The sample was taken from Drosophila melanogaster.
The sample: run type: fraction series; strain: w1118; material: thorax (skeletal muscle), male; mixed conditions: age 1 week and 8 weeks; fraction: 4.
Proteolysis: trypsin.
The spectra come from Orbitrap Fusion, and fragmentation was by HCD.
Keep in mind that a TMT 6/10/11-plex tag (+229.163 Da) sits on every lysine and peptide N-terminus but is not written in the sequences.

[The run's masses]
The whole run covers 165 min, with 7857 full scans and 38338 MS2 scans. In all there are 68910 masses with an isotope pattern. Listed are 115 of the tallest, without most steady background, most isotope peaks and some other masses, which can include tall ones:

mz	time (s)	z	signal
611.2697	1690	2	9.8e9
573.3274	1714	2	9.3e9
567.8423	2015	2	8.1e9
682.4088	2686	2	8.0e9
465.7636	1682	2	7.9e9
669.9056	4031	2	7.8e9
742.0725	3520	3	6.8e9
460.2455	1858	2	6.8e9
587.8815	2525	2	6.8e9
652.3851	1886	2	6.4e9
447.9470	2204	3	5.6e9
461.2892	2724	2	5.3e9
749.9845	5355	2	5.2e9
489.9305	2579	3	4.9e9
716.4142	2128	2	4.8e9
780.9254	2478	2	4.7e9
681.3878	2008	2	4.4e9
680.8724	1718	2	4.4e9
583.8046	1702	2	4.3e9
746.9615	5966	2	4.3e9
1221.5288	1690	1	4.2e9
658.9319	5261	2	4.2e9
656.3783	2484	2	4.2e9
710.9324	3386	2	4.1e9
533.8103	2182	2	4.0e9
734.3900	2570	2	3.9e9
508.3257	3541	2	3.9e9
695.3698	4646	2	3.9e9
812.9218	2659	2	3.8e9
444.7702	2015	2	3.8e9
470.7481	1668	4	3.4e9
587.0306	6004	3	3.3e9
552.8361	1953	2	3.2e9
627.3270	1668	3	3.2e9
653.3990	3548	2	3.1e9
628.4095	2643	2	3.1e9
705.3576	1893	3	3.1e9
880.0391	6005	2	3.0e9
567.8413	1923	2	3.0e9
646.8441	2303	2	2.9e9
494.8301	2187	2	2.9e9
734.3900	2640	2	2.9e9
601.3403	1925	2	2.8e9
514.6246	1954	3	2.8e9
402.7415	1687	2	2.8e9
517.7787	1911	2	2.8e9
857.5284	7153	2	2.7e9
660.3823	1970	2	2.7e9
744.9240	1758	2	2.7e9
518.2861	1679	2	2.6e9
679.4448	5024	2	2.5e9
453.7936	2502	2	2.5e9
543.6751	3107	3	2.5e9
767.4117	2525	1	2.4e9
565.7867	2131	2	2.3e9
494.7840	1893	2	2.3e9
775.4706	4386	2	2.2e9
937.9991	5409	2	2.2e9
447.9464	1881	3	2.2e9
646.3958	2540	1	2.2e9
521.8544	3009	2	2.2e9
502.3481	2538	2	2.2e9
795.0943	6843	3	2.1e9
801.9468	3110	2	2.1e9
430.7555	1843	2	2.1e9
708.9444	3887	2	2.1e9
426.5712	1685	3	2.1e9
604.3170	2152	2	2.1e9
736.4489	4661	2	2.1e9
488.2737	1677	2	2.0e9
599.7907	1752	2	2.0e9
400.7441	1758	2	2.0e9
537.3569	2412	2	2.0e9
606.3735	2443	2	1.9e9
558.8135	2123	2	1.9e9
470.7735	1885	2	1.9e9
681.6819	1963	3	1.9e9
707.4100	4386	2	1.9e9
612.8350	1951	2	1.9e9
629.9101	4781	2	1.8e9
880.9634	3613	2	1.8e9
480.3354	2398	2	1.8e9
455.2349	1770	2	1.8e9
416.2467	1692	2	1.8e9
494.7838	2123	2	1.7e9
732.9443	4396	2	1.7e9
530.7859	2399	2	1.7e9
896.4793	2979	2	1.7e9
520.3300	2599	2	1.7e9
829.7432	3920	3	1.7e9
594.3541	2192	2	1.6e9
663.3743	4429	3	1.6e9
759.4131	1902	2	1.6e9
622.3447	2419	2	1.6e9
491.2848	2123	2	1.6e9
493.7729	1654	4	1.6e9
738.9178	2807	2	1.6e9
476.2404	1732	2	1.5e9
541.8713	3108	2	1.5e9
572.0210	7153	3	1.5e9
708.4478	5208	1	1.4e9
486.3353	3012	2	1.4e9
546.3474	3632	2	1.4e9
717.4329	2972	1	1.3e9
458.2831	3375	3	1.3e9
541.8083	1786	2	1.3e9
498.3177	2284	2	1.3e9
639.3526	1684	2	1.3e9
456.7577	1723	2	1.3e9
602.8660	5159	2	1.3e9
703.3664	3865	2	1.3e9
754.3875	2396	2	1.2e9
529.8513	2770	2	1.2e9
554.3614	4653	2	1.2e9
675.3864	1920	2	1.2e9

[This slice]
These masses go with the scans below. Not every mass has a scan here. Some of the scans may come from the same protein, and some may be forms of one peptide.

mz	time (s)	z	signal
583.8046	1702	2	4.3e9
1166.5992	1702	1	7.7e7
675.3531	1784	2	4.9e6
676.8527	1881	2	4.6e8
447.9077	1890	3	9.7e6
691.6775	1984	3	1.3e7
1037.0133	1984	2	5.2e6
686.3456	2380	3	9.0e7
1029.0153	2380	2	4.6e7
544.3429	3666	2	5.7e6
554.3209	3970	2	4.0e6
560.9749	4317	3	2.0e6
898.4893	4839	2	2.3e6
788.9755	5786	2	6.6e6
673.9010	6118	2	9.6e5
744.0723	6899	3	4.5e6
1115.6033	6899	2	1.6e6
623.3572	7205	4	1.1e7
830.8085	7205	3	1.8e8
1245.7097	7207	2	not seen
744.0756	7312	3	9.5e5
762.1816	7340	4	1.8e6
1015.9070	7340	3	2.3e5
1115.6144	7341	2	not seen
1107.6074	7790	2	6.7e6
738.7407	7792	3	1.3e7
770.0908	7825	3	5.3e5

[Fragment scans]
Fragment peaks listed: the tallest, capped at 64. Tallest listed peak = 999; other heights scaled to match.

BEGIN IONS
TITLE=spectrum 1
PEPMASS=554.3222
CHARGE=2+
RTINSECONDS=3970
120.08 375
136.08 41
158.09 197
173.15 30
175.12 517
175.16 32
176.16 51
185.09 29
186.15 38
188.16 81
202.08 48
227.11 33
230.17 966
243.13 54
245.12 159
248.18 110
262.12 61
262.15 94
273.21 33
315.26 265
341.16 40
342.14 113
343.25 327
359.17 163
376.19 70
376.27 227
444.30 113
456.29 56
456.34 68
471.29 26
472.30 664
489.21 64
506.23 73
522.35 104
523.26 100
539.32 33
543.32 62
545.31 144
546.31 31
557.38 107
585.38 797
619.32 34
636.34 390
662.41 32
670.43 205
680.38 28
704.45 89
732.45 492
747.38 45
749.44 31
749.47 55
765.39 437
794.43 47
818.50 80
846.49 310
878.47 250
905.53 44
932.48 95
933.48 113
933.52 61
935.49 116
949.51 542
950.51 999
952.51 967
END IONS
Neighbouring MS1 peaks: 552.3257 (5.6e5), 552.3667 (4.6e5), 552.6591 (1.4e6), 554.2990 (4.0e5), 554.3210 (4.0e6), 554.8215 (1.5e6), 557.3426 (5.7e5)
Matches:
#1 IELFNSR (99%)
Protein: Centrocortin, isoform A (Cen, Q9VIK6)
Ion assignments: y1 +R = 175.12, y2 +S = 262.15, y3 +N = 376.19, y4 +F = 523.26, y5 +L = 636.34, y6 +E = 765.39, b1 +I = 343.25, b2 +E = 472.30, b3 +L = 585.38, b4 +F = 732.45, b5 +N = 846.49, b6 +S = 933.52, y1-NH3 = 158.09, y2-NH3 = 245.12, y3-NH3 = 359.17, y4-NH3 = 506.23, y5-NH3 = 619.32, y6-H2O = 747.38, a1 = 315.26, a2 = 444.30, a3 = 557.38, a4 = 704.45, a5 = 818.50, a6 = 905.53, parent-H2O++ = 545.31, internal NS = 202.08, internal EL = 243.13, internal FN = 262.12, Imm-F = 120.08, intact tag = 230.17

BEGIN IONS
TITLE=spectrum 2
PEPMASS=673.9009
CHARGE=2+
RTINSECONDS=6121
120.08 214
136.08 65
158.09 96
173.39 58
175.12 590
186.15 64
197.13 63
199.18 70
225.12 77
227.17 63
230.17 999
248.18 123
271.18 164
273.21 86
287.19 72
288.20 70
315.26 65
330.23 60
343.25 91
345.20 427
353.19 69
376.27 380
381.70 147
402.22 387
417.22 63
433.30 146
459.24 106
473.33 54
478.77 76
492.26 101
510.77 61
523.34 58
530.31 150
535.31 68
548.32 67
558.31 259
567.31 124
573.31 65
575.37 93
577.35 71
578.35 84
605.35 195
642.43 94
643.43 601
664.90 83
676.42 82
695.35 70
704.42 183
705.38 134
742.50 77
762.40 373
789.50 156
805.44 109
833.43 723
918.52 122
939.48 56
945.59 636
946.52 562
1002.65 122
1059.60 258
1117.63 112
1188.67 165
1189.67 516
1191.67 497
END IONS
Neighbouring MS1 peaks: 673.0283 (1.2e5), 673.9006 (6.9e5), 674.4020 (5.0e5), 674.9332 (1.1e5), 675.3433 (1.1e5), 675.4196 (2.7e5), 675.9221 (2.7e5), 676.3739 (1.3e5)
Matches:
#1 GDGVFGALIIR (99%)
Protein: FI03373p (Mco1, Q9VLC3)
Ion assignments: y1 +R = 175.12, y2 +I = 288.20, y6 = 642.43, y7 +F = 789.50, y9 +GV = 945.59, b1 +G = 287.19, b2 +D = 402.22, b3 +G = 459.24, b4 +V = 558.31, b5 +F = 705.38, b6 +G = 762.40, b7 +A = 833.43, b8 +L = 946.52, b9 +I = 1059.60, y1-NH3 = 158.09, y2-NH3 = 271.18, a4 = 530.31, a7 = 805.44, a8 = 918.52, parent-H2O++ = 664.90, internal LI-CO = 199.18, internal LI = 227.17, Imm-F = 120.08, intact tag = 230.17

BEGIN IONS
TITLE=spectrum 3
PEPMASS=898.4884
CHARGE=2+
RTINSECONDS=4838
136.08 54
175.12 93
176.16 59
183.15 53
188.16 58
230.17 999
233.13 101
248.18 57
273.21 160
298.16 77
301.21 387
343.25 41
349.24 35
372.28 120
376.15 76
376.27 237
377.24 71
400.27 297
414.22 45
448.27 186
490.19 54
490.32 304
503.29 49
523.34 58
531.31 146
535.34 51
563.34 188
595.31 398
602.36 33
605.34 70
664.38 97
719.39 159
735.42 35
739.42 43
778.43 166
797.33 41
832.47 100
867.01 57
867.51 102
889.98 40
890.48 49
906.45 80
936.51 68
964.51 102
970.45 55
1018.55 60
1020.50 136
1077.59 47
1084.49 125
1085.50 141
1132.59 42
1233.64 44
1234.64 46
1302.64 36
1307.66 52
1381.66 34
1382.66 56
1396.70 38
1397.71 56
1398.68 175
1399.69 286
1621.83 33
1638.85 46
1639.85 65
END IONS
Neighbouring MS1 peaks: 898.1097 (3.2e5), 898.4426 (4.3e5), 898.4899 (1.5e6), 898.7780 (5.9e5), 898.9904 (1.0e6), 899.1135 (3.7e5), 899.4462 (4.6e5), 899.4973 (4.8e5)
Matches:
#1 AVYTNWLNDNK (99%)
Protein: E3 ubiquitin-protein ligase listerin (Ltn1, Q9VW09)
Ion assignments: y1 +K = 376.27, y2 +N = 490.32, y3 +D = 605.34, y4 +N = 719.39, y5 +L = 832.47, y6 +W = 1018.55, y7 +N = 1132.59, y8 +T = 1233.64, y9 +Y = 1396.70, b1 +A = 301.21, b2 +V = 400.27, b3 +Y = 563.34, b4 +T = 664.38, b5 +N = 778.43, b6 +W = 964.51, b7 +L = 1077.59, a1 = 273.21, a2 = 372.28, a3 = 535.34, a6 = 936.51, parent-NH3++ = 889.98, Imm-Y = 136.08, intact tag = 230.17, parent-NH3++ isotope = 890.48, y8 isotope = 1234.64, y9 isotope = 1397.71

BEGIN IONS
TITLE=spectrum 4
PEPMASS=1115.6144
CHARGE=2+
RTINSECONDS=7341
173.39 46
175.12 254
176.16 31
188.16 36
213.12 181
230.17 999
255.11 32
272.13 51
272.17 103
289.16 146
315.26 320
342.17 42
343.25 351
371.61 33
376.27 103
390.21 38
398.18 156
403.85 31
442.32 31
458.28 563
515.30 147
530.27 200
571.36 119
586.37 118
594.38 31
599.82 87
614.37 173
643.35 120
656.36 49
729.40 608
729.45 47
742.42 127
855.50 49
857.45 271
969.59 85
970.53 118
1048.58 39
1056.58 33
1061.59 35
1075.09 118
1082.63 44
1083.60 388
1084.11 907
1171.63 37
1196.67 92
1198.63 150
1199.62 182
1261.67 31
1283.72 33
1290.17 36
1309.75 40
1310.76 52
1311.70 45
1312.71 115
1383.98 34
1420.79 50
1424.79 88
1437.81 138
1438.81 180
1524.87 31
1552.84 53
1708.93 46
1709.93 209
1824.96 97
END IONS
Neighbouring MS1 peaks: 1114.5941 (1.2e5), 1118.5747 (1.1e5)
Matches:
#1 IDGVDQLNNILVIGM[Oxidation]TNR (90%)
Protein: Vesicle-fusing ATPase 1 (comt, P46461)
Ion assignments: y1 +R = 175.12, y2 +N = 289.16, y3 +T = 390.21, b1 +I = 343.25, b2 +D = 458.28, b3 +G = 515.30, b4 +V = 614.37, b5 +D = 729.40, b6 +Q = 857.45, b7 +L = 970.53, b9 +NN = 1198.63, b10 +I = 1311.70, b11 +L = 1424.79, y2-NH3 = 272.13, y5-CH4SO = 530.27, y6-CH4SO = 643.35, y7-CH4SO = 742.42, y8-CH4SO = 855.50, y10-CH4SO = 1082.63, y11-CH4SO = 1196.67, y12-CH4SO = 1309.75, y13-CH4SO = 1437.81, y14-CH4SO = 1552.84, y16-CH4SO = 1708.93, a1 = 315.26, a4 = 586.37, a10 = 1283.72, parent-CH4SO++ = 1083.60, internal LNN = 342.17, intact tag = 230.17, parent-CH4SO++ isotope = 1084.11, b9 isotope = 1199.62, y12-CH4SO isotope = 1310.76, y13-CH4SO isotope = 1438.81

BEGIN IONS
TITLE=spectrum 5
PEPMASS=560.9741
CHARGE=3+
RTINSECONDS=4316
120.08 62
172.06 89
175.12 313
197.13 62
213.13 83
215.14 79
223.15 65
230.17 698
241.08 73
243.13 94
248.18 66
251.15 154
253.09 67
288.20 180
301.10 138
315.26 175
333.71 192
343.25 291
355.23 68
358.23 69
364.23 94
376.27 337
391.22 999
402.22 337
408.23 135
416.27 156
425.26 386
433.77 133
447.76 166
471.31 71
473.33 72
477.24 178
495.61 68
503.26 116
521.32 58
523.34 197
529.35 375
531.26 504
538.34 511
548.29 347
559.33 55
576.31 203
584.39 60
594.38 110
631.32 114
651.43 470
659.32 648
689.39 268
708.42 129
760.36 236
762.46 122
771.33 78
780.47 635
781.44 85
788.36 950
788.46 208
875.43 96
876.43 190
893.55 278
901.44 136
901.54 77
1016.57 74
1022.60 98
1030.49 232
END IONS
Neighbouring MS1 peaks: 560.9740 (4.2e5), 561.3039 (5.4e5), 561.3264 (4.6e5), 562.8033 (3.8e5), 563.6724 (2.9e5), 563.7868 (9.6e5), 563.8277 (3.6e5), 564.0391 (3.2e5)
Matches:
#1 GDEQELEILHLR (99%)
Protein: Centrocortin, isoform A (Cen, Q9VIK6)
Ion assignments: y1 +R = 175.12, y2 +L = 288.20, y3 +H = 425.26, y3++ = 213.13, y4 +L = 538.34, y5 +I = 651.43, y6 +E = 780.47, y7 +L = 893.55, y8 +E = 1022.60, b2 +GD = 402.22, b3 +E = 531.26, b4 +Q = 659.32, b5 +E = 788.36, b6 +L = 901.44, b7 +E = 1030.49, y3-NH3 = 408.23, y4-NH3 = 521.32, y6-H2O = 762.46, b5-NH3 = 771.33, a3 = 503.26, a4 = 631.32, a5 = 760.36, internal EL-CO = 215.14, internal LH-CO = 223.15, internal EL = 243.13, internal LH = 251.15, internal ILH = 364.23, intact tag = 230.17
Looks chimeric with: SVIHDIVLVGGSTR [z=3] - b2 = 416.27, y5 = 477.24, b3 = 529.35, y6 = 576.31, y7 = 689.39, b5 = 781.44, y8 = 788.46, y9 = 901.54, y10 = 1016.57

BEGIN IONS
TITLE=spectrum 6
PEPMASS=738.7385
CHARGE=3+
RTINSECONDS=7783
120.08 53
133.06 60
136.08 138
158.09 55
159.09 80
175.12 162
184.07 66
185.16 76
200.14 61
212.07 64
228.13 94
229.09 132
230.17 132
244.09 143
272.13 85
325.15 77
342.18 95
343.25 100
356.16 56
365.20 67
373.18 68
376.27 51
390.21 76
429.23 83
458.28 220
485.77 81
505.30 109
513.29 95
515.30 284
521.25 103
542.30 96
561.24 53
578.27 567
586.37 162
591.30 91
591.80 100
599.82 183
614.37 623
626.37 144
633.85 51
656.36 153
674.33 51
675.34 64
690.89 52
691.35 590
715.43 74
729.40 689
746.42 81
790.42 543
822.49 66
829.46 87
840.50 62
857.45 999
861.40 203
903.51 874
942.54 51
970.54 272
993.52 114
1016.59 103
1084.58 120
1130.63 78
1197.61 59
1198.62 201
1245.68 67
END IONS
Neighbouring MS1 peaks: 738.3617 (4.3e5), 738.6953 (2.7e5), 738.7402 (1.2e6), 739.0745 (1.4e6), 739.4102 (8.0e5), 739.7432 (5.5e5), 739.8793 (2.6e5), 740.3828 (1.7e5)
Relative to scan 4, the neutral mass is about 16.02 Da lighter. The peaks in common include scan 4's b3, b4, b5, b6, b7, b9, y1 and y3.
Matches:
#1 IDGVDQLNNILVIGMTNR (99%)
Protein: Vesicle-fusing ATPase 1 (comt, P46461)
Ion assignments: y1 +R = 175.12, y3 +TN = 390.21, y4 +M = 521.25, y5 +G = 578.27, y6 +I = 691.35, y7 +V = 790.42, y8 +L = 903.51, y9 +I = 1016.59, y10 +N = 1130.63, b1 +I = 343.25, b2 +D = 458.28, b3 +G = 515.30, b4 +V = 614.37, b5 +D = 729.40, b6 +Q = 857.45, b7 +L = 970.54, b8 +N = 1084.58, b9 +N = 1198.62, y1-NH3 = 158.09, y2-NH3 = 272.13, y3-NH3 = 373.18, y5-NH3 = 561.24, y6-NH3 = 674.33, a4 = 586.37, a6 = 829.46, a7 = 942.54, internal LN-CO = 200.14, internal LN = 228.13, internal NN = 229.09, internal DQ = 244.09, internal LNN = 342.18, intact tag = 230.17

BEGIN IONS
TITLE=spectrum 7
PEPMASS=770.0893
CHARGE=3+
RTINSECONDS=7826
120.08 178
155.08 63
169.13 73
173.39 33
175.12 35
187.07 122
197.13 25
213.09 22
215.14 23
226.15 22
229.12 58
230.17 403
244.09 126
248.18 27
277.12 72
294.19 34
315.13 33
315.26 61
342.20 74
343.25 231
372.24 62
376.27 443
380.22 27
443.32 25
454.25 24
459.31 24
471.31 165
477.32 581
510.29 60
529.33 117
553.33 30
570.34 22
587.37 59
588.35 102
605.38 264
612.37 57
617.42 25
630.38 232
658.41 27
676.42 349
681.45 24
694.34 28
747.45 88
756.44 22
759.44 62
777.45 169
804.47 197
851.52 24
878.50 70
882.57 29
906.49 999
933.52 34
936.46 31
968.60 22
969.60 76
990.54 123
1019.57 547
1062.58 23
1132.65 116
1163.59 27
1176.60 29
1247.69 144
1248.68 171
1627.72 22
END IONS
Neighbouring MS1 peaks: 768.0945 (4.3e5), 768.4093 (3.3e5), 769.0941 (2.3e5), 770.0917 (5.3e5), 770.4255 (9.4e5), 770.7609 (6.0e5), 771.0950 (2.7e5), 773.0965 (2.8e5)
Matches:
#1 IWTFELIDAGEGAAQTK (99%)
Protein: GH01043p (Dmel\CG8064, Q9VE98)
Ion assignments: y1 +K = 376.27, y2 +T = 477.32, y3 +Q = 605.38, y4 +A = 676.42, y5 +A = 747.45, y6 +G = 804.47, y7 +E = 933.52, y8 +G = 990.54, y10 +DA = 1176.60, b1 +I = 343.25, b2 +W = 529.33, b3 +T = 630.38, b4 +F = 777.45, b5 +E = 906.49, b6 +L = 1019.57, b7 +I = 1132.65, b8 +D = 1247.69, y2-H2O = 459.31, y3-H2O = 587.37, y3-NH3 = 588.35, y3-H2O++ = 294.19, y4-H2O = 658.41, b3-H2O = 612.37, b4-H2O = 759.44, a1 = 315.26, a5 = 878.50, internal DA = 187.07, internal ID = 229.12, internal DAG = 244.09, internal FE = 277.12, internal AGEG = 315.13, internal LID = 342.20, Imm-F = 120.08, intact tag = 230.17, b8 isotope = 1248.68

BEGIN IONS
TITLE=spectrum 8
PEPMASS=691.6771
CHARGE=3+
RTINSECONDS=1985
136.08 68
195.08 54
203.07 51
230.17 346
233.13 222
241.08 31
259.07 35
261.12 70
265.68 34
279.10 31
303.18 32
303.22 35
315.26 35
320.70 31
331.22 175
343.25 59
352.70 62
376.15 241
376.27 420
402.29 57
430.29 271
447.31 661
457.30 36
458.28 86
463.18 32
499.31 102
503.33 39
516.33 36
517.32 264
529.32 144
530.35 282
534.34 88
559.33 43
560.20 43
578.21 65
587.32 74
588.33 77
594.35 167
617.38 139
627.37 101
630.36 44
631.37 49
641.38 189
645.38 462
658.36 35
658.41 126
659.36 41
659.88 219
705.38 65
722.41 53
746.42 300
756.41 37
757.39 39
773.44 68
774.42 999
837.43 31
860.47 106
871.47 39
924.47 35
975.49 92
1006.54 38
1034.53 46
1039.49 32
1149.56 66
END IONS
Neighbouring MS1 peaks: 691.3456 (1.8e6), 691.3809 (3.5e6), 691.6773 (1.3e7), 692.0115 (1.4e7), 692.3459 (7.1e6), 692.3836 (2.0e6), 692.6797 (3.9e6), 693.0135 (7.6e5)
Matches:
#1 TVSQEPYDSDQM[Oxidation]AK (99%)
Protein: Vesicle-fusing ATPase 1 (comt, P46461)
Ion assignments: y1 +K = 376.27, y2 +A = 447.31, y3 +M[Oxidation] = 594.35, y4 +Q = 722.41, y5 +D = 837.43, y6 +S = 924.47, y7 +D = 1039.49, b1 +T = 331.22, b2 +V = 430.29, b3 +S = 517.32, b4 +Q = 645.38, b5 +E = 774.42, b6 +P = 871.47, b7 +Y = 1034.53, b8 +D = 1149.56, y3-CH4SO = 530.35, y4-CH4SO = 658.41, y4-NH3 = 705.38, y5-CH4SO = 773.44, y6-CH4SO = 860.47, y7-CH4SO = 975.49, b3-H2O = 499.31, b4-H2O = 627.37, b5-H2O = 756.41, b5-NH3 = 757.39, a1 = 303.22, a2 = 402.29, a4 = 617.38, a5 = 746.42, a7 = 1006.54, internal DS = 203.07, internal PY-CO = 233.13, internal PY = 261.12, internal YD = 279.10, internal PYD = 376.15, internal PYDS = 463.18, internal PYDSD = 578.21, Imm-Y = 136.08, intact tag = 230.17

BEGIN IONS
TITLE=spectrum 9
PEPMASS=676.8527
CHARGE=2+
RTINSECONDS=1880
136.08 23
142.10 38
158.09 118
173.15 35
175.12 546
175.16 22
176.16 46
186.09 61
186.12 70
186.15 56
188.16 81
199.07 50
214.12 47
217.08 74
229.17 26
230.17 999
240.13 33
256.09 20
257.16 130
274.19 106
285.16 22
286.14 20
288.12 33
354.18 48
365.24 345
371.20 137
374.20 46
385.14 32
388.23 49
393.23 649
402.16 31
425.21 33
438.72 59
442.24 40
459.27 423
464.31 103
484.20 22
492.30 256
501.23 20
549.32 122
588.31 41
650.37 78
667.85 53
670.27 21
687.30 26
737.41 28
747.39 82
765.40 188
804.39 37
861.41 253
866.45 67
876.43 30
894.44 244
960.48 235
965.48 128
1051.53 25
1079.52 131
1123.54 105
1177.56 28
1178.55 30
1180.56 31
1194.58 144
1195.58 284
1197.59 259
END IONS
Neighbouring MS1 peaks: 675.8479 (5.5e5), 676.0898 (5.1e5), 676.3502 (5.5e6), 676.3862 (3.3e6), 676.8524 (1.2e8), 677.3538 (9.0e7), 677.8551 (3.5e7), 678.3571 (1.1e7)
Matches:
#1 YVGESEANVR (99%)
Protein: Vesicle-fusing ATPase 1 (comt, P46461)
Ion assignments: y1 +R = 175.12, y2 +V = 274.19, y3 +N = 388.23, y4 +A = 459.27, y5 +E = 588.31, y7 +ES = 804.39, y8 +G = 861.41, y9 +V = 960.48, b1 +Y = 393.23, b2 +V = 492.30, b3 +G = 549.32, b5 +ES = 765.40, b6 +E = 894.44, b7 +A = 965.48, b8 +N = 1079.52, y1-NH3 = 158.09, y2-NH3 = 257.16, y3-NH3 = 371.20, y4-NH3 = 442.24, b5-H2O = 747.39, b6-H2O = 876.43, a1 = 365.24, a2 = 464.31, a5 = 737.41, a6 = 866.45, a8 = 1051.53, parent-H2O++ = 667.85, internal AN = 186.09, internal NV-CO = 186.12, internal ES-H2O = 199.07, internal NV = 214.12, internal ES = 217.08, internal ANV = 285.16, internal VGE = 286.14, internal SEA = 288.12, internal SEAN = 402.16, Imm-Y = 136.08, intact tag = 230.17

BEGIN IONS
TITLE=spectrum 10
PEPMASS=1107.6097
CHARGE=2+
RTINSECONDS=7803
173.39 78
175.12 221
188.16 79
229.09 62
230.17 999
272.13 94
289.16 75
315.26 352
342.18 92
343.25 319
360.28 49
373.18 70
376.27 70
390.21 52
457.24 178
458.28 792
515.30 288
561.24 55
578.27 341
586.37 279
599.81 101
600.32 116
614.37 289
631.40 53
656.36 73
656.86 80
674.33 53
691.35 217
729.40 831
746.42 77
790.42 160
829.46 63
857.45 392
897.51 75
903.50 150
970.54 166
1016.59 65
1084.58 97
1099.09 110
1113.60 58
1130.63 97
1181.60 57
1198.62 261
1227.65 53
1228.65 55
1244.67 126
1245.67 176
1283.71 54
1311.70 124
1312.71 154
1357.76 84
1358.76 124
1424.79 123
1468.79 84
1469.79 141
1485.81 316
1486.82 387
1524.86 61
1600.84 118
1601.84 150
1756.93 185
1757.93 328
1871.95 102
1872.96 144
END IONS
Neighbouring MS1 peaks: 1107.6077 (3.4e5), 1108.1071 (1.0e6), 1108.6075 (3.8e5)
Same neutral mass as scan 6, in a different charge state and at about the same time. Recurring here: scan 6's y1, y3, y5, y6, y7, y8, y9 and y10.
Matches:
#1 IDGVDQLNNILVIGMTNR (99%)
Protein: Vesicle-fusing ATPase 1 (comt, P46461)
Ion assignments: y1 +R = 175.12, y2 +N = 289.16, y3 +T = 390.21, y5 +GM = 578.27, y6 +I = 691.35, y7 +V = 790.42, y8 +L = 903.50, y9 +I = 1016.59, y10 +N = 1130.63, y11 +N = 1244.67, y12 +L = 1357.76, y13 +Q = 1485.81, y14 +D = 1600.84, y16 +GV = 1756.93, y17 +D = 1871.95, b1 +I = 343.25, b2 +D = 458.28, b3 +G = 515.30, b4 +V = 614.37, b5 +D = 729.40, b6 +Q = 857.45, b7 +L = 970.54, b8 +N = 1084.58, b9 +N = 1198.62, b10 +I = 1311.70, b11 +L = 1424.79, y2-NH3 = 272.13, y3-NH3 = 373.18, y5-NH3 = 561.24, y6-NH3 = 674.33, y10-NH3 = 1113.60, y11-NH3 = 1227.65, y13-NH3 = 1468.79, b9-NH3 = 1181.60, a1 = 315.26, a4 = 586.37, a6 = 829.46, a10 = 1283.71, parent-NH3++ = 1099.09, internal NN = 229.09, internal LNN = 342.18, intact tag = 230.17, y11-NH3 isotope = 1228.65, y11 isotope = 1245.67, b10 isotope = 1312.71, y12 isotope = 1358.76, y13-NH3 isotope = 1469.79, y13 isotope = 1486.82, y14 isotope = 1601.84, y16 isotope = 1757.93, y17 isotope = 1872.96

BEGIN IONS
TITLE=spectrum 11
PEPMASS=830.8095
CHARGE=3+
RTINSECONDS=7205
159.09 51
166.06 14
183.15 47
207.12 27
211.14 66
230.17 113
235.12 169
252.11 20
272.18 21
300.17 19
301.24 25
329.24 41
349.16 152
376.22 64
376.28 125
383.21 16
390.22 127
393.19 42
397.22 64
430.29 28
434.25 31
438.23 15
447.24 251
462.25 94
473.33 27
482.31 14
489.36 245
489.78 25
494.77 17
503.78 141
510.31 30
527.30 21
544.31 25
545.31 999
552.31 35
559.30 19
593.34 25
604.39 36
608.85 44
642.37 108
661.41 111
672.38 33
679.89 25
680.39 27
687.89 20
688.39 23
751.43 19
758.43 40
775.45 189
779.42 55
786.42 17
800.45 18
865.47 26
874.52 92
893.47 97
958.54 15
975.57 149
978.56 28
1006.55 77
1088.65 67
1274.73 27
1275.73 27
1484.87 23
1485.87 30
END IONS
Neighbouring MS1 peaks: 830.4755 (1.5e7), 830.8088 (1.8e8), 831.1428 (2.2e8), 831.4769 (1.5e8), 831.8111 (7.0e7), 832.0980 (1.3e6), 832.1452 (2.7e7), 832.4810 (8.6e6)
Matches:
#1 VTDPHNLPLWLTVNGDLK (99%)
Protein: oxaloacetate tautomerase (Q1EC44)
Ion assignments: y1 +K = 376.28, y2 +L = 489.36, y3 +D = 604.39, y4 +G = 661.41, y5 +N = 775.45, y6 +V = 874.52, y7 +T = 975.57, y8 +L = 1088.65, y9 +W = 1274.73, y11 +PL = 1484.87, b1 +V = 329.24, b2 +T = 430.29, b3 +D = 545.31, b4 +P = 642.37, b5 +H = 779.42, b5++ = 390.22, b6 +N = 893.47, b6++ = 447.24, b7 +L = 1006.55, b7++ = 503.78, b8++ +P = 552.31, b9++ +L = 608.85, b11++ +WL = 758.43, y7-NH3 = 958.54, b3-H2O = 527.30, b6-H2O++ = 438.23, b7-H2O++ = 494.77, a1 = 301.24, a5 = 751.43, a6 = 865.47, a7 = 978.56, internal LP-CO = 183.15, internal PH-CO = 207.12, internal LP = 211.14, internal PH = 235.12, internal HN = 252.11, internal LW-CO = 272.18, internal LW = 300.17, internal PHN = 349.16, internal PLW = 397.22, internal PHNL = 462.25, internal LPLW = 510.31, internal PHNLP = 559.30, internal PHNLPL = 672.38, Imm-W = 159.09, intact tag = 230.17, y9 isotope = 1275.73, y11 isotope = 1485.87

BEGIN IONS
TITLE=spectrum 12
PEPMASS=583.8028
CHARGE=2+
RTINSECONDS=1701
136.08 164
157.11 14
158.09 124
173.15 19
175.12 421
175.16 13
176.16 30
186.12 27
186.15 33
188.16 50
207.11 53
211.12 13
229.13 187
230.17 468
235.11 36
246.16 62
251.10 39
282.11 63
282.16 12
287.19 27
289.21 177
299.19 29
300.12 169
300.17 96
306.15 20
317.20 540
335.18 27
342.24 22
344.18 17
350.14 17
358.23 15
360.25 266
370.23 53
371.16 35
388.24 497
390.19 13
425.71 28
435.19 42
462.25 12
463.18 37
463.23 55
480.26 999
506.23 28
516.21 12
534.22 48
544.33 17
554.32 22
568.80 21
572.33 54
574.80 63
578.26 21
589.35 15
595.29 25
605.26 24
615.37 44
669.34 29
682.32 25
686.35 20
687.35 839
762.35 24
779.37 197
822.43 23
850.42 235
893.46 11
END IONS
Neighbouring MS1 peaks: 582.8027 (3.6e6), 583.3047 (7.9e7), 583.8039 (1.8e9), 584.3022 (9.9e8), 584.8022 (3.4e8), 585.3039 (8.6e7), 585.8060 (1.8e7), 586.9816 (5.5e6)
Matches:
#1 SAPSDYAAR (99%)
Protein: GM23292p (ND-B17, Q9V3W2)
Ion assignments: y1 +R = 175.12, y2 +A = 246.16, y4 +YA = 480.26, y5 +D = 595.29, y6 +S = 682.32, y7 +P = 779.37, y7++ = 390.19, y8++ +A = 425.71, b1 +S = 317.20, b2 +A = 388.24, b4 +PS = 572.33, b5 +D = 687.35, b6 +Y = 850.42, y1-H2O = 157.11, y1-NH3 = 158.09, y2-NH3 = 229.13, y3-NH3 = 300.17, y4-H2O = 462.25, y4-NH3 = 463.23, y5-NH3 = 578.26, y7-NH3 = 762.35, b2-H2O = 370.23, b4-H2O = 554.32, b5-H2O = 669.34, a1 = 289.21, a2 = 360.25, a4 = 544.33, a6 = 822.43, parent-H2O++ = 574.80, internal YA-CO = 207.11, internal YA = 235.11, internal PSD-H2O = 282.11, internal PSD = 300.12, internal YAA = 306.15, internal DYA = 350.14, internal APSD = 371.16, internal PSDY = 463.18, internal PSDYA = 534.22, internal PSDYAA = 605.26, Imm-Y = 136.08, intact tag = 230.17

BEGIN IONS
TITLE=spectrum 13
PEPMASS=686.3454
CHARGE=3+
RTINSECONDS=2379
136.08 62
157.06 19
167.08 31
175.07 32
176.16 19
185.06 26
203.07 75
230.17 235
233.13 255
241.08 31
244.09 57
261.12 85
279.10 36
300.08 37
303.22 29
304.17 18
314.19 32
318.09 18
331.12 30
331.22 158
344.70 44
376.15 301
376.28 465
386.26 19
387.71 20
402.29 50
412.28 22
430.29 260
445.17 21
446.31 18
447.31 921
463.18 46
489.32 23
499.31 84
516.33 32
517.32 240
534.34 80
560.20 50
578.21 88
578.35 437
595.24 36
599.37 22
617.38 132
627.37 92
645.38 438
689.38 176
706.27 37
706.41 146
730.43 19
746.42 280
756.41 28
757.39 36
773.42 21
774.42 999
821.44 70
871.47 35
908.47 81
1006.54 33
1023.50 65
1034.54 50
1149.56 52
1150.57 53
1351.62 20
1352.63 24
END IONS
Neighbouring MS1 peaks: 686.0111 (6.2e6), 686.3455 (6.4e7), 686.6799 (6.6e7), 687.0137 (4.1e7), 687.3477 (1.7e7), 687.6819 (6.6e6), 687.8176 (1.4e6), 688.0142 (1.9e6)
Against scan 8, the neutral mass is about 16.00 Da lighter. Recurring here: that scan's b3, b4, b5, b6, b7, b8, y1 and y2. Moved by the same mass: scan 8's y3 to 578.35, y4 to 706.41, y5 to 821.44, y6 to 908.47, y7 to 1023.50.
Matches:
#1 TVSQEPYDSDQMAK (99%)
Protein: Vesicle-fusing ATPase 1 (comt, P46461)
Ion assignments: y1 +K = 376.28, y2 +A = 447.31, y3 +M = 578.35, y4 +Q = 706.41, y5 +D = 821.44, y6 +S = 908.47, y7 +D = 1023.50, b1 +T = 331.22, b2 +V = 430.29, b3 +S = 517.32, b4 +Q = 645.38, b5 +E = 774.42, b6 +P = 871.47, b7 +Y = 1034.54, b8 +D = 1149.56, b10 +SD = 1351.62, y4-NH3 = 689.38, b2-H2O = 412.28, b3-H2O = 499.31, b4-H2O = 627.37, b5-H2O = 756.41, b5-NH3 = 757.39, a1 = 303.22, a2 = 402.29, a3 = 489.32, a4 = 617.38, a5 = 746.42, a7 = 1006.54, internal DS-CO = 175.07, internal DS-H2O = 185.06, internal DS = 203.07, internal PY-CO = 233.13, internal DQ = 244.09, internal PY = 261.12, internal YD = 279.10, internal DSD-H2O = 300.08, internal DSD = 318.09, internal SDQ = 331.12, internal PYD = 376.15, internal PYDS = 463.18, internal PYDSD = 578.21, internal PYDSDQ = 706.27, Imm-Y = 136.08, intact tag = 230.17, b8 isotope = 1150.57, b10 isotope = 1352.63

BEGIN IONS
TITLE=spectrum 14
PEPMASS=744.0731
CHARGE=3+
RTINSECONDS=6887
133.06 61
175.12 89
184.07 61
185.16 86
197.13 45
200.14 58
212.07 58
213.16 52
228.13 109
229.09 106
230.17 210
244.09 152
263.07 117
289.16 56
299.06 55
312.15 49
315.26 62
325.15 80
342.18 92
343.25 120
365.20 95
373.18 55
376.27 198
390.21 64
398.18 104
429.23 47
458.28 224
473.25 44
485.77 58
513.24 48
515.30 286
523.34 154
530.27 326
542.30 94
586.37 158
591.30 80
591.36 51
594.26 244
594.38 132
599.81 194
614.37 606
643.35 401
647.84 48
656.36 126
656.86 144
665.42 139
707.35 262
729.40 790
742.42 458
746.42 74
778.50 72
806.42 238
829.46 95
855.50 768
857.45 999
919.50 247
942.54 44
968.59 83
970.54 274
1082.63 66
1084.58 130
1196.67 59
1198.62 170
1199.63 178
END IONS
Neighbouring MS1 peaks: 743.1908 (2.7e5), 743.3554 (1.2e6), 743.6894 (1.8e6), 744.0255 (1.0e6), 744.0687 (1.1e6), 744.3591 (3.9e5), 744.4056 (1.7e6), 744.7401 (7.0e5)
Same neutral mass as scan 4, in a different charge state, but 8 min earlier. Recurring here: that scan's b4, b5, b6, b7, b9, y1, y2 and y3.
Matches:
#1 IDGVDQLNNILVIGM[Oxidation]TNR (99%)
Protein: Vesicle-fusing ATPase 1 (comt, P46461)
Ion assignments: y1 +R = 175.12, y2 +N = 289.16, y3 +T = 390.21, y5 +GM[Oxidation] = 594.26, y6 +I = 707.35, y7 +V = 806.42, y8 +L = 919.50, b1 +I = 343.25, b2 +D = 458.28, b3 +G = 515.30, b4 +V = 614.37, b5 +D = 729.40, b6 +Q = 857.45, b7 +L = 970.54, b8 +N = 1084.58, b9 +N = 1198.62, y3-NH3 = 373.18, y4-CH4SO = 473.25, y5-CH4SO = 530.27, y6-CH4SO = 643.35, y7-CH4SO = 742.42, y8-CH4SO = 855.50, y9-CH4SO = 968.59, y10-CH4SO = 1082.63, y11-CH4SO = 1196.67, a1 = 315.26, a4 = 586.37, a6 = 829.46, a7 = 942.54, internal LV-CO = 185.16, internal LN-CO = 200.14, internal LV = 213.16, internal LN = 228.13, internal NN = 229.09, internal DQ = 244.09, internal LNN = 342.18, intact tag = 230.17, b9 isotope = 1199.63

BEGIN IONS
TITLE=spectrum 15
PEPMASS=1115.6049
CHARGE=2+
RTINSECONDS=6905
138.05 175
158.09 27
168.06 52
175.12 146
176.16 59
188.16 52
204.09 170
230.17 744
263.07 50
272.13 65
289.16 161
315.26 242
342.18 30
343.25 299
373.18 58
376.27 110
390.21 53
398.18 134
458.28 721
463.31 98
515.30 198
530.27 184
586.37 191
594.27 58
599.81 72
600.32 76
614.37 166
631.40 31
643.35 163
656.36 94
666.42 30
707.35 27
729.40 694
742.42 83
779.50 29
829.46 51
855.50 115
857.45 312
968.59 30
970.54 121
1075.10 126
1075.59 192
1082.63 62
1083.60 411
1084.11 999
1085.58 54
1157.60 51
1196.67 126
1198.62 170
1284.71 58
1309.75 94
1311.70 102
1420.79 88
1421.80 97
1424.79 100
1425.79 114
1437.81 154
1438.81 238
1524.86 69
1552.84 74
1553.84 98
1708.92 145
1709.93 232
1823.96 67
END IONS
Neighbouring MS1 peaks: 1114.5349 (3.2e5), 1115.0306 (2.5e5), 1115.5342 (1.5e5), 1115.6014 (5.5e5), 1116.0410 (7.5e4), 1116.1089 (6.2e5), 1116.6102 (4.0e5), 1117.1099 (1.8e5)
The same neutral mass as scan 14, in a different charge state and at about the same time. Shared peaks include scan 14's b6, b7, b9, y1, y2, y3, y5 and y6.
Matches:
#1 IDGVDQLNNILVIGM[Oxidation]TNR (99%)
Protein: Vesicle-fusing ATPase 1 (comt, P46461)
Ion assignments: y1 +R = 175.12, y2 +N = 289.16, y3 +T = 390.21, y5 +GM[Oxidation] = 594.27, y6 +I = 707.35, b1 +I = 343.25, b2 +D = 458.28, b3 +G = 515.30, b4 +V = 614.37, b5 +D = 729.40, b6 +Q = 857.45, b7 +L = 970.54, b9 +NN = 1198.62, b10 +I = 1311.70, b11 +L = 1424.79, y1-NH3 = 158.09, y2-NH3 = 272.13, y3-NH3 = 373.18, y5-CH4SO = 530.27, y6-CH4SO = 643.35, y7-CH4SO = 742.42, y8-CH4SO = 855.50, y9-CH4SO = 968.59, y10-CH4SO = 1082.63, y11-CH4SO = 1196.67, y12-CH4SO = 1309.75, y13-CH4SO = 1437.81, y14-CH4SO = 1552.84, y16-CH4SO = 1708.92, b15-NH3 = 1823.96, a1 = 315.26, a4 = 586.37, a6 = 829.46, parent-CH4SO++ = 1083.60, internal LNN = 342.18, intact tag = 230.17, parent-CH4SO++ isotope = 1084.11, b11 isotope = 1425.79, y13-CH4SO isotope = 1438.81, y14-CH4SO isotope = 1553.84, y16-CH4SO isotope = 1709.93

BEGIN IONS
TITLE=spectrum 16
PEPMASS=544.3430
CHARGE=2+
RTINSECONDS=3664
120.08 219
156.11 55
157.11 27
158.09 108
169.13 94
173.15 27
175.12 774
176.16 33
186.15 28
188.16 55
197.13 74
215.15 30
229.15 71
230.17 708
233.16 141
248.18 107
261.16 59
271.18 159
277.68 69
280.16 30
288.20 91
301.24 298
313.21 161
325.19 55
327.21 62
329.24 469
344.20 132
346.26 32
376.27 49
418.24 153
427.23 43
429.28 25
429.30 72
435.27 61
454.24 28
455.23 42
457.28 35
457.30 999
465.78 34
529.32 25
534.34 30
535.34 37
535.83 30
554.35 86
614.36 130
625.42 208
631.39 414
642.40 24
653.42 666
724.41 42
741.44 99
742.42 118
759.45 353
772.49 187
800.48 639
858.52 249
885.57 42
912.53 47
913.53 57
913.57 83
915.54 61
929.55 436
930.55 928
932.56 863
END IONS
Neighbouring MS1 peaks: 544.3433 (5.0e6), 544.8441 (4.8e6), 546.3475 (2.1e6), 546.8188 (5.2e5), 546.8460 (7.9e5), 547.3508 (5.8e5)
Matches:
#1 INPVFLR (98%)
Protein: Delta-1-pyrroline-5-carboxylate dehydrogenase, mitochondrial (P5CDh2, Q8T0Q8)
Ion assignments: y1 +R = 175.12, y2 +L = 288.20, y3 +F = 435.27, y4 +V = 534.34, y5 +P = 631.39, b2 +IN = 457.30, b3 +P = 554.35, b4 +V = 653.42, b5 +F = 800.48, b6 +L = 913.57, y1-H2O = 157.11, y1-NH3 = 158.09, y2-NH3 = 271.18, y3-NH3 = 418.24, y5-NH3 = 614.36, a2 = 429.30, a4 = 625.42, a5 = 772.49, a6 = 885.57, parent-H2O++ = 535.34, parent-NH3++ = 535.83, internal PV-CO = 169.13, internal PV = 197.13, internal FL-CO = 233.16, internal FL = 261.16, internal PVF = 344.20, internal PVFL = 457.28, Imm-F = 120.08, intact tag = 230.17

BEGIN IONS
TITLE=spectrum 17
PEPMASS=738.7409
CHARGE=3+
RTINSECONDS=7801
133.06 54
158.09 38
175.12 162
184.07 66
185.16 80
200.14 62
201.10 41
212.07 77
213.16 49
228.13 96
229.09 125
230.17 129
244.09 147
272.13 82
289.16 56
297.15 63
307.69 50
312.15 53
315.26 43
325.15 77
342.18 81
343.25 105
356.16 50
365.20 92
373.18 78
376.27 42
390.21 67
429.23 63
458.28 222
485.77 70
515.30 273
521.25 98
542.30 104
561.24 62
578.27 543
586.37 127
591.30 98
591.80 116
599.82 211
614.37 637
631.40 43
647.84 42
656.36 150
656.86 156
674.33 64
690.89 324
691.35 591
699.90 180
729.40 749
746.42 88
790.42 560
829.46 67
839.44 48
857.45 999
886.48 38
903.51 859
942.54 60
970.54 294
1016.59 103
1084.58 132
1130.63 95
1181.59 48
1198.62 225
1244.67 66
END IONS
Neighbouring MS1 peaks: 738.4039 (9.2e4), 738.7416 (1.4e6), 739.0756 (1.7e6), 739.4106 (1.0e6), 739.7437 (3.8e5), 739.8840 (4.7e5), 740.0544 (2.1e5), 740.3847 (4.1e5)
The same neutral mass as scan 10, at another charge and at about the same time. The peaks in common include scan 10's y3, y5, y6, y7, y8, y9, y10 and y11.
Matches:
#1 IDGVDQLNNILVIGMTNR (99%)
Protein: Vesicle-fusing ATPase 1 (comt, P46461)
Ion assignments: y1 +R = 175.12, y2 +N = 289.16, y3 +T = 390.21, y4 +M = 521.25, y5 +G = 578.27, y6 +I = 691.35, y7 +V = 790.42, y8 +L = 903.51, y9 +I = 1016.59, y10 +N = 1130.63, y11 +N = 1244.67, b1 +I = 343.25, b2 +D = 458.28, b3 +G = 515.30, b4 +V = 614.37, b5 +D = 729.40, b6 +Q = 857.45, b7 +L = 970.54, b8 +N = 1084.58, b9 +N = 1198.62, y1-NH3 = 158.09, y2-NH3 = 272.13, y3-NH3 = 373.18, y5-NH3 = 561.24, y6-NH3 = 674.33, y8-NH3 = 886.48, b6-H2O = 839.44, b9-NH3 = 1181.59, a1 = 315.26, a4 = 586.37, a6 = 829.46, a7 = 942.54, internal LV-CO = 185.16, internal LN-CO = 200.14, internal NN-CO = 201.10, internal LV = 213.16, internal LN = 228.13, internal NN = 229.09, internal DQ = 244.09, internal LNN = 342.18, intact tag = 230.17

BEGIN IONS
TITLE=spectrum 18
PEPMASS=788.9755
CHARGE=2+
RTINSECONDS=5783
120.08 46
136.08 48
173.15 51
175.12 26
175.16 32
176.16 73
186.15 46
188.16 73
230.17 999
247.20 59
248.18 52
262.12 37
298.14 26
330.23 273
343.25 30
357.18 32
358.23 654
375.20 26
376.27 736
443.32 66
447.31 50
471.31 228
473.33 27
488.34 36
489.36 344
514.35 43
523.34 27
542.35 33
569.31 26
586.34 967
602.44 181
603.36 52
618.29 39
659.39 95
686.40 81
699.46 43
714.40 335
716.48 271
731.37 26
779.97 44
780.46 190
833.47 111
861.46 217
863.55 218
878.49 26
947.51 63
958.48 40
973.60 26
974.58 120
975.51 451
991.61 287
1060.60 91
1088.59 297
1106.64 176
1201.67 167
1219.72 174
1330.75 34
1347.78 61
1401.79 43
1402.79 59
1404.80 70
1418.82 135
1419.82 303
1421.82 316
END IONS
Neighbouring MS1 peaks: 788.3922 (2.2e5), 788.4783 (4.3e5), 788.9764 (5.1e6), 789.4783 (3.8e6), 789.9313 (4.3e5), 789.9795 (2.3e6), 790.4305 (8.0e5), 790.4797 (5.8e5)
Matches:
#1 QLDQFNLLK (99%)
Protein: FI03373p (Mco1, Q9VLC3)
Ion assignments: y1 +K = 376.27, y2 +L = 489.36, y3 +L = 602.44, y4 +N = 716.48, y5 +F = 863.55, y6 +Q = 991.61, y7 +D = 1106.64, y8 +L = 1219.72, b1 +Q = 358.23, b2 +L = 471.31, b3 +D = 586.34, b4 +Q = 714.40, b5 +F = 861.46, b6 +N = 975.51, b7 +L = 1088.59, b8 +L = 1201.67, y4-NH3 = 699.46, y6-NH3 = 974.58, b3-NH3 = 569.31, b6-NH3 = 958.48, a1 = 330.23, a2 = 443.32, a4 = 686.40, a5 = 833.47, a6 = 947.51, a7 = 1060.60, parent-H2O++ = 779.97, parent-NH3++ = 780.46, internal FN = 262.12, internal LDQ = 357.18, internal FNL = 375.20, Imm-F = 120.08, intact tag = 230.17

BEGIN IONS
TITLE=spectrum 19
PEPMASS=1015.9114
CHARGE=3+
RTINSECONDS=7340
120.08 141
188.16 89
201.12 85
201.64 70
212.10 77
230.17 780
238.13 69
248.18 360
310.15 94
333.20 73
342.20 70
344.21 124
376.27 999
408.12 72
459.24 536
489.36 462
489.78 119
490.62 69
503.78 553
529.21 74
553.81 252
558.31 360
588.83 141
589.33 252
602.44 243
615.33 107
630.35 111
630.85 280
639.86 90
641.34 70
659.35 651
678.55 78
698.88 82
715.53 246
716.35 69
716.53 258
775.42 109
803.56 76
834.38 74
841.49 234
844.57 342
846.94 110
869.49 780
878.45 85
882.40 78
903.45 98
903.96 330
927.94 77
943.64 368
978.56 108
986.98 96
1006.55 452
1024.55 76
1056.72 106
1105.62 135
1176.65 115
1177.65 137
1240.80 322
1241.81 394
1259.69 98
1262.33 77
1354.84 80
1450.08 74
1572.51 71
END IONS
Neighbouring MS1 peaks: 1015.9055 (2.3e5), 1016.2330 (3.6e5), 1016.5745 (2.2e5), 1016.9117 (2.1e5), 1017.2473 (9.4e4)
Matches:
#1 NDVTPLHVATHYNNPSIVELLLK (99%)
Protein: Ankyrin (Ank, Q24241)
Ion assignments: y1 +K = 376.27, y2 +L = 489.36, y3 +L = 602.44, y4 +L = 715.53, y5 +E = 844.57, y6 +V = 943.64, y7 +I = 1056.72, y9 +PS = 1240.80, y10 +N = 1354.84, b1 +N = 344.21, b2 +D = 459.24, b3 +V = 558.31, b4 +T = 659.35, b6 +PL = 869.49, b7 +H = 1006.55, b7++ = 503.78, b8 +V = 1105.62, b9 +A = 1176.65, b9++ = 588.83, b14++ = 903.45, b4-H2O = 641.34, b10-H2O = 1259.69, b10-H2O++ = 630.35, b11-H2O++ = 698.88, b16-NH3++ = 986.98, a6 = 841.49, a7 = 978.56, internal VT = 201.12, internal NP = 212.10, internal ATH = 310.15, internal IVE = 342.20, internal HYNN = 529.21, intact tag = 230.17, b9 isotope = 1177.65, y9 isotope = 1241.81

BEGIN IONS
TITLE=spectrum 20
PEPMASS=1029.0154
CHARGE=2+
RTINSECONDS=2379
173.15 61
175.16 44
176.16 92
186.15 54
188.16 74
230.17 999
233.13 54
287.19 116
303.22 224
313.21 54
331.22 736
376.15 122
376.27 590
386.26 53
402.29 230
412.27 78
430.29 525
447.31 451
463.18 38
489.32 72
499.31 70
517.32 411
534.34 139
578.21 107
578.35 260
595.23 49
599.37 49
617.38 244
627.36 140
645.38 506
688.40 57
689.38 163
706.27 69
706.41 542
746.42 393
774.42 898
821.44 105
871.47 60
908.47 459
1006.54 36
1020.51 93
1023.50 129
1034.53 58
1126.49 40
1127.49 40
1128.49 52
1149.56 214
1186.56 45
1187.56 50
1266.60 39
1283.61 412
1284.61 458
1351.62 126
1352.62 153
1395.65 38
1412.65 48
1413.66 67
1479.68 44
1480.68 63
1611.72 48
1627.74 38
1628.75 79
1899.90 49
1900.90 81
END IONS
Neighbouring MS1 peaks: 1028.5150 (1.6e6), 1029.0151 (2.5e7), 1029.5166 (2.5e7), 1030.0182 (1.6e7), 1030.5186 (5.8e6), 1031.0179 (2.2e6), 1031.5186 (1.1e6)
The same neutral mass as scan 13, in a different charge state and at about the same time. Shared peaks include that scan's b10, y1, y2, y3, y4, y5, y6 and y7.
Matches:
#1 TVSQEPYDSDQMAK (99%)
Protein: Vesicle-fusing ATPase 1 (comt, P46461)
Ion assignments: y1 +K = 376.27, y2 +A = 447.31, y3 +M = 578.35, y4 +Q = 706.41, y5 +D = 821.44, y6 +S = 908.47, y7 +D = 1023.50, y8 +Y = 1186.56, y9 +P = 1283.61, y10 +E = 1412.65, y12 +SQ = 1627.74, b1 +T = 331.22, b2 +V = 430.29, b3 +S = 517.32, b4 +Q = 645.38, b5 +E = 774.42, b6 +P = 871.47, b7 +Y = 1034.53, b8 +D = 1149.56, b10 +SD = 1351.62, b11 +Q = 1479.68, y4-H2O = 688.40, y4-NH3 = 689.38, b2-H2O = 412.27, b3-H2O = 499.31, b4-H2O = 627.36, a1 = 303.22, a2 = 402.29, a3 = 489.32, a4 = 617.38, a5 = 746.42, a7 = 1006.54, parent-NH3++ = 1020.51, internal PYD = 376.15, internal PYDS = 463.18, internal PYDSD = 578.21, internal PYDSDQ = 706.27, intact tag = 230.17, y8 isotope = 1187.56, y9 isotope = 1284.61, b10 isotope = 1352.62, y10 isotope = 1413.66, b11 isotope = 1480.68

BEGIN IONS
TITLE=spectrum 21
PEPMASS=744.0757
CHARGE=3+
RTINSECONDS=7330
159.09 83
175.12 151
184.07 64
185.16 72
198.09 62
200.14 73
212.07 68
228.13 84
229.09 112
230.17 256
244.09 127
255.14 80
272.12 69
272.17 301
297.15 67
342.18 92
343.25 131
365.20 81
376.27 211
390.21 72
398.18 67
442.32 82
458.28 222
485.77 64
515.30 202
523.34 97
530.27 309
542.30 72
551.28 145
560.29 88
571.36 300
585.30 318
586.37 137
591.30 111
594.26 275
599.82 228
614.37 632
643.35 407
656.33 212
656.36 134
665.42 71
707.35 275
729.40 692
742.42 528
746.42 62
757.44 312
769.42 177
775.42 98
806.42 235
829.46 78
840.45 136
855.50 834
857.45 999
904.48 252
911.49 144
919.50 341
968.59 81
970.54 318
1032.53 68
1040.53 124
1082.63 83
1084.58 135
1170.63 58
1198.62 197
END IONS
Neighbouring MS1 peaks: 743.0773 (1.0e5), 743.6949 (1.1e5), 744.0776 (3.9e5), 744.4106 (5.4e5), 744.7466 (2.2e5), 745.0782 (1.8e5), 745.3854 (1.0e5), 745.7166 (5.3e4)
Same precursor as scan 14, but 7 min later. Shared peaks include that scan's b8, b9, y1, y3, y5, y6, y7 and y8.
Matches:
#1 IDGVDQLNNILVIGM[Oxidation]TNR (99%)
Protein: Vesicle-fusing ATPase 1 (comt, P46461)
Ion assignments: y1 +R = 175.12, y3 +TN = 390.21, y5 +GM[Oxidation] = 594.26, y6 +I = 707.35, y7 +V = 806.42, y8 +L = 919.50, b1 +I = 343.25, b2 +D = 458.28, b3 +G = 515.30, b4 +V = 614.37, b5 +D = 729.40, b6 +Q = 857.45, b7 +L = 970.54, b8 +N = 1084.58, b9 +N = 1198.62, y5-CH4SO = 530.27, y6-CH4SO = 643.35, y7-CH4SO = 742.42, y8-CH4SO = 855.50, y9-CH4SO = 968.59, y10-CH4SO = 1082.63, a4 = 586.37, a6 = 829.46, a9 = 1170.63, internal LN-CO = 200.14, internal LN = 228.13, internal NN = 229.09, internal DQ = 244.09, internal DGV = 272.12, internal LNN = 342.18, intact tag = 230.17
Looks chimeric with: LVEWM[Oxidation]QSAEAALAPSEPR [z=3] - y2 = 272.17, b2 = 442.32, b3 = 571.36, y5 = 585.30, y6 = 656.33, b4 = 757.44, y7 = 769.42, y8 = 840.45, b5 = 904.48, y9 = 911.49, b6 = 1032.53, y10 = 1040.53

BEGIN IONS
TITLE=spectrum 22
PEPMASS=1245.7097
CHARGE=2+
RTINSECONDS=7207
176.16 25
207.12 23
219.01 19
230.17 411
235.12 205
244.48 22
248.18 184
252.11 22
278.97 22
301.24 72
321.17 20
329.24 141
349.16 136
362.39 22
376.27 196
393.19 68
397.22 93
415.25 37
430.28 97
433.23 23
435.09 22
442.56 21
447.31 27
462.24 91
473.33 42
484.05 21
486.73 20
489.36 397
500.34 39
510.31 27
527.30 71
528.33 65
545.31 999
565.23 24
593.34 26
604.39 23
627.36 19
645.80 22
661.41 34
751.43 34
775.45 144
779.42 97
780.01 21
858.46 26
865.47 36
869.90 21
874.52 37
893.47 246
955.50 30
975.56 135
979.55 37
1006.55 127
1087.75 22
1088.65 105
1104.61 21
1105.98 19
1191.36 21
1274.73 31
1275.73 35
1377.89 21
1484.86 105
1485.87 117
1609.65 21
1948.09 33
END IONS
The same neutral mass as scan 11, at another charge and at about the same time. The peaks in common include scan 11's y3, y4, y5, y6, y7, y8, y9 and y11.
Matches:
#1 VTDPHNLPLWLTVNGDLK (99%)
Protein: oxaloacetate tautomerase (Q1EC44)
Ion assignments: y1 +K = 376.27, y2 +L = 489.36, y3 +D = 604.39, y4 +G = 661.41, y5 +N = 775.45, y6 +V = 874.52, y7 +T = 975.56, y8 +L = 1088.65, y9 +W = 1274.73, y11 +PL = 1484.86, b1 +V = 329.24, b2 +T = 430.28, b3 +D = 545.31, b5 +PH = 779.42, b6 +N = 893.47, b7 +L = 1006.55, b3-H2O = 527.30, a1 = 301.24, a5 = 751.43, a6 = 865.47, internal PH-CO = 207.12, internal PH = 235.12, internal HN = 252.11, internal PHN = 349.16, internal PLW = 397.22, internal PHNL = 462.24, internal LPLW = 510.31, intact tag = 230.17, y9 isotope = 1275.73, y11 isotope = 1485.87

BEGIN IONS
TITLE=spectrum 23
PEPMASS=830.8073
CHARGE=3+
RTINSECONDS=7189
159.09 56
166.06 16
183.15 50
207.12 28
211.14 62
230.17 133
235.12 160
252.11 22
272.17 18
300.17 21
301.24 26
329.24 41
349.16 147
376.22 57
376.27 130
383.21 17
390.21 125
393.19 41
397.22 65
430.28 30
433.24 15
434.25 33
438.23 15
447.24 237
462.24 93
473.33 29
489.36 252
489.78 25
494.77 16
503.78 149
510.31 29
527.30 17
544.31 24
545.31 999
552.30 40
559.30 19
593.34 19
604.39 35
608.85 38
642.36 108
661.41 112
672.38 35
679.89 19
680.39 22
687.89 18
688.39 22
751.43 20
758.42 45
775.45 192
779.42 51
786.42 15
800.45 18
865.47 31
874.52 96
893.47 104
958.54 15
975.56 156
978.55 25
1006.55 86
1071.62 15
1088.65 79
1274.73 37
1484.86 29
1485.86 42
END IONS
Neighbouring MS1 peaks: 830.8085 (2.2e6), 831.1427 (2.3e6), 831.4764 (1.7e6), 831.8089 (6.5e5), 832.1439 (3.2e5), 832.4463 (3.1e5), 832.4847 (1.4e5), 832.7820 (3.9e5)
The same neutral mass as scan 22, at another charge and at about the same time. Shared peaks include that scan's y3, y4, y5, y6, y7, y8, y9 and y11.
Matches:
#1 VTDPHNLPLWLTVNGDLK (99%)
Protein: oxaloacetate tautomerase (Q1EC44)
Ion assignments: y1 +K = 376.27, y2 +L = 489.36, y3 +D = 604.39, y4 +G = 661.41, y5 +N = 775.45, y6 +V = 874.52, y7 +T = 975.56, y8 +L = 1088.65, y9 +W = 1274.73, y11 +PL = 1484.86, b1 +V = 329.24, b2 +T = 430.28, b3 +D = 545.31, b4 +P = 642.36, b5 +H = 779.42, b5++ = 390.21, b6 +N = 893.47, b6++ = 447.24, b7 +L = 1006.55, b7++ = 503.78, b8++ +P = 552.30, b9++ +L = 608.85, b11++ +WL = 758.42, y7-NH3 = 958.54, y8-NH3 = 1071.62, b3-H2O = 527.30, b6-H2O++ = 438.23, b7-H2O++ = 494.77, a1 = 301.24, a5 = 751.43, a6 = 865.47, a7 = 978.55, internal LP-CO = 183.15, internal PH-CO = 207.12, internal LP = 211.14, internal PH = 235.12, internal HN = 252.11, internal LW-CO = 272.17, internal LW = 300.17, internal PHN = 349.16, internal PLW = 397.22, internal PHNL = 462.24, internal LPLW = 510.31, internal PHNLP = 559.30, internal PHNLPL = 672.38, Imm-W = 159.09, intact tag = 230.17, y11 isotope = 1485.86

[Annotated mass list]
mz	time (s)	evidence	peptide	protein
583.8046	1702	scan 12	SAPSDYAAR	ND-B17
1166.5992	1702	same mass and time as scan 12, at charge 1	SAPSDYAAR	ND-B17
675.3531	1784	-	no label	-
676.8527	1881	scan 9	YVGESEANVR	comt
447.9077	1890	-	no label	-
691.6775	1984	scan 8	TVSQEPYDSDQM[Oxidation]AK	comt
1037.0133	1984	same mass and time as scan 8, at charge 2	TVSQEPYDSDQM[Oxidation]AK	comt
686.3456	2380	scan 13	TVSQEPYDSDQMAK	comt
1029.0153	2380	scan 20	TVSQEPYDSDQMAK	comt
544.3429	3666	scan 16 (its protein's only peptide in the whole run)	INPVFLR	P5CDh2 (rests on one peptide)
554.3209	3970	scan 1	IELFNSR	Cen
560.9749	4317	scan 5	GDEQELEILHLR	Cen
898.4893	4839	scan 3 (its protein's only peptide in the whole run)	AVYTNWLNDNK	Ltn1 (rests on one peptide)
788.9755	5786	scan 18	QLDQFNLLK	Mco1
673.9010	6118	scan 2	GDGVFGALIIR	Mco1
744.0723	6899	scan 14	IDGVDQLNNILVIGM[Oxidation]TNR	comt
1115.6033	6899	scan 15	IDGVDQLNNILVIGM[Oxidation]TNR	comt
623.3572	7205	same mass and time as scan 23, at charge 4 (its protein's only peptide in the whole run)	VTDPHNLPLWLTVNGDLK	oxaloacetate tautomerase (Q1EC44) (rests on one peptide)
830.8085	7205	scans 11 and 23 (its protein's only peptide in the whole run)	VTDPHNLPLWLTVNGDLK	oxaloacetate tautomerase (Q1EC44) (rests on one peptide)
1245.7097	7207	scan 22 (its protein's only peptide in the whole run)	VTDPHNLPLWLTVNGDLK	oxaloacetate tautomerase (Q1EC44) (rests on one peptide)
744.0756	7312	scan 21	IDGVDQLNNILVIGM[Oxidation]TNR	comt
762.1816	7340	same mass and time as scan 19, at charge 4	NDVTPLHVATHYNNPSIVELLLK	Ank
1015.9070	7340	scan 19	NDVTPLHVATHYNNPSIVELLLK	Ank
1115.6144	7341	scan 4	IDGVDQLNNILVIGM[Oxidation]TNR	comt
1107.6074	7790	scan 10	IDGVDQLNNILVIGMTNR	comt
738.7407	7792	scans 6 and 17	IDGVDQLNNILVIGMTNR	comt
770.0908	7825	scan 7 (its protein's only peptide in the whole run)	IWTFELIDAGEGAAQTK	GH01043p (Q9VE98) (rests on one peptide)

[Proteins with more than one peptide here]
- Scans 1 and 5: 2 peptides of Centrocortin, isoform A (Cen, Q9VIK6). These scans cover residues 50-61 and 648-654 of its 790 residues.
- Scans 2 and 18: 2 peptides of FI03373p (Mco1, Q9VLC3). These scans cover residues 387-397 and 828-836 of its 959 residues.
- Scans 4, 6, 8, 9, 10, 13, 14, 15, 17, 20 and 21: 3 peptides of Vesicle-fusing ATPase 1 (comt, P46461). These scans cover residues 106-119, 294-303 and 358-375 of its 745 residues.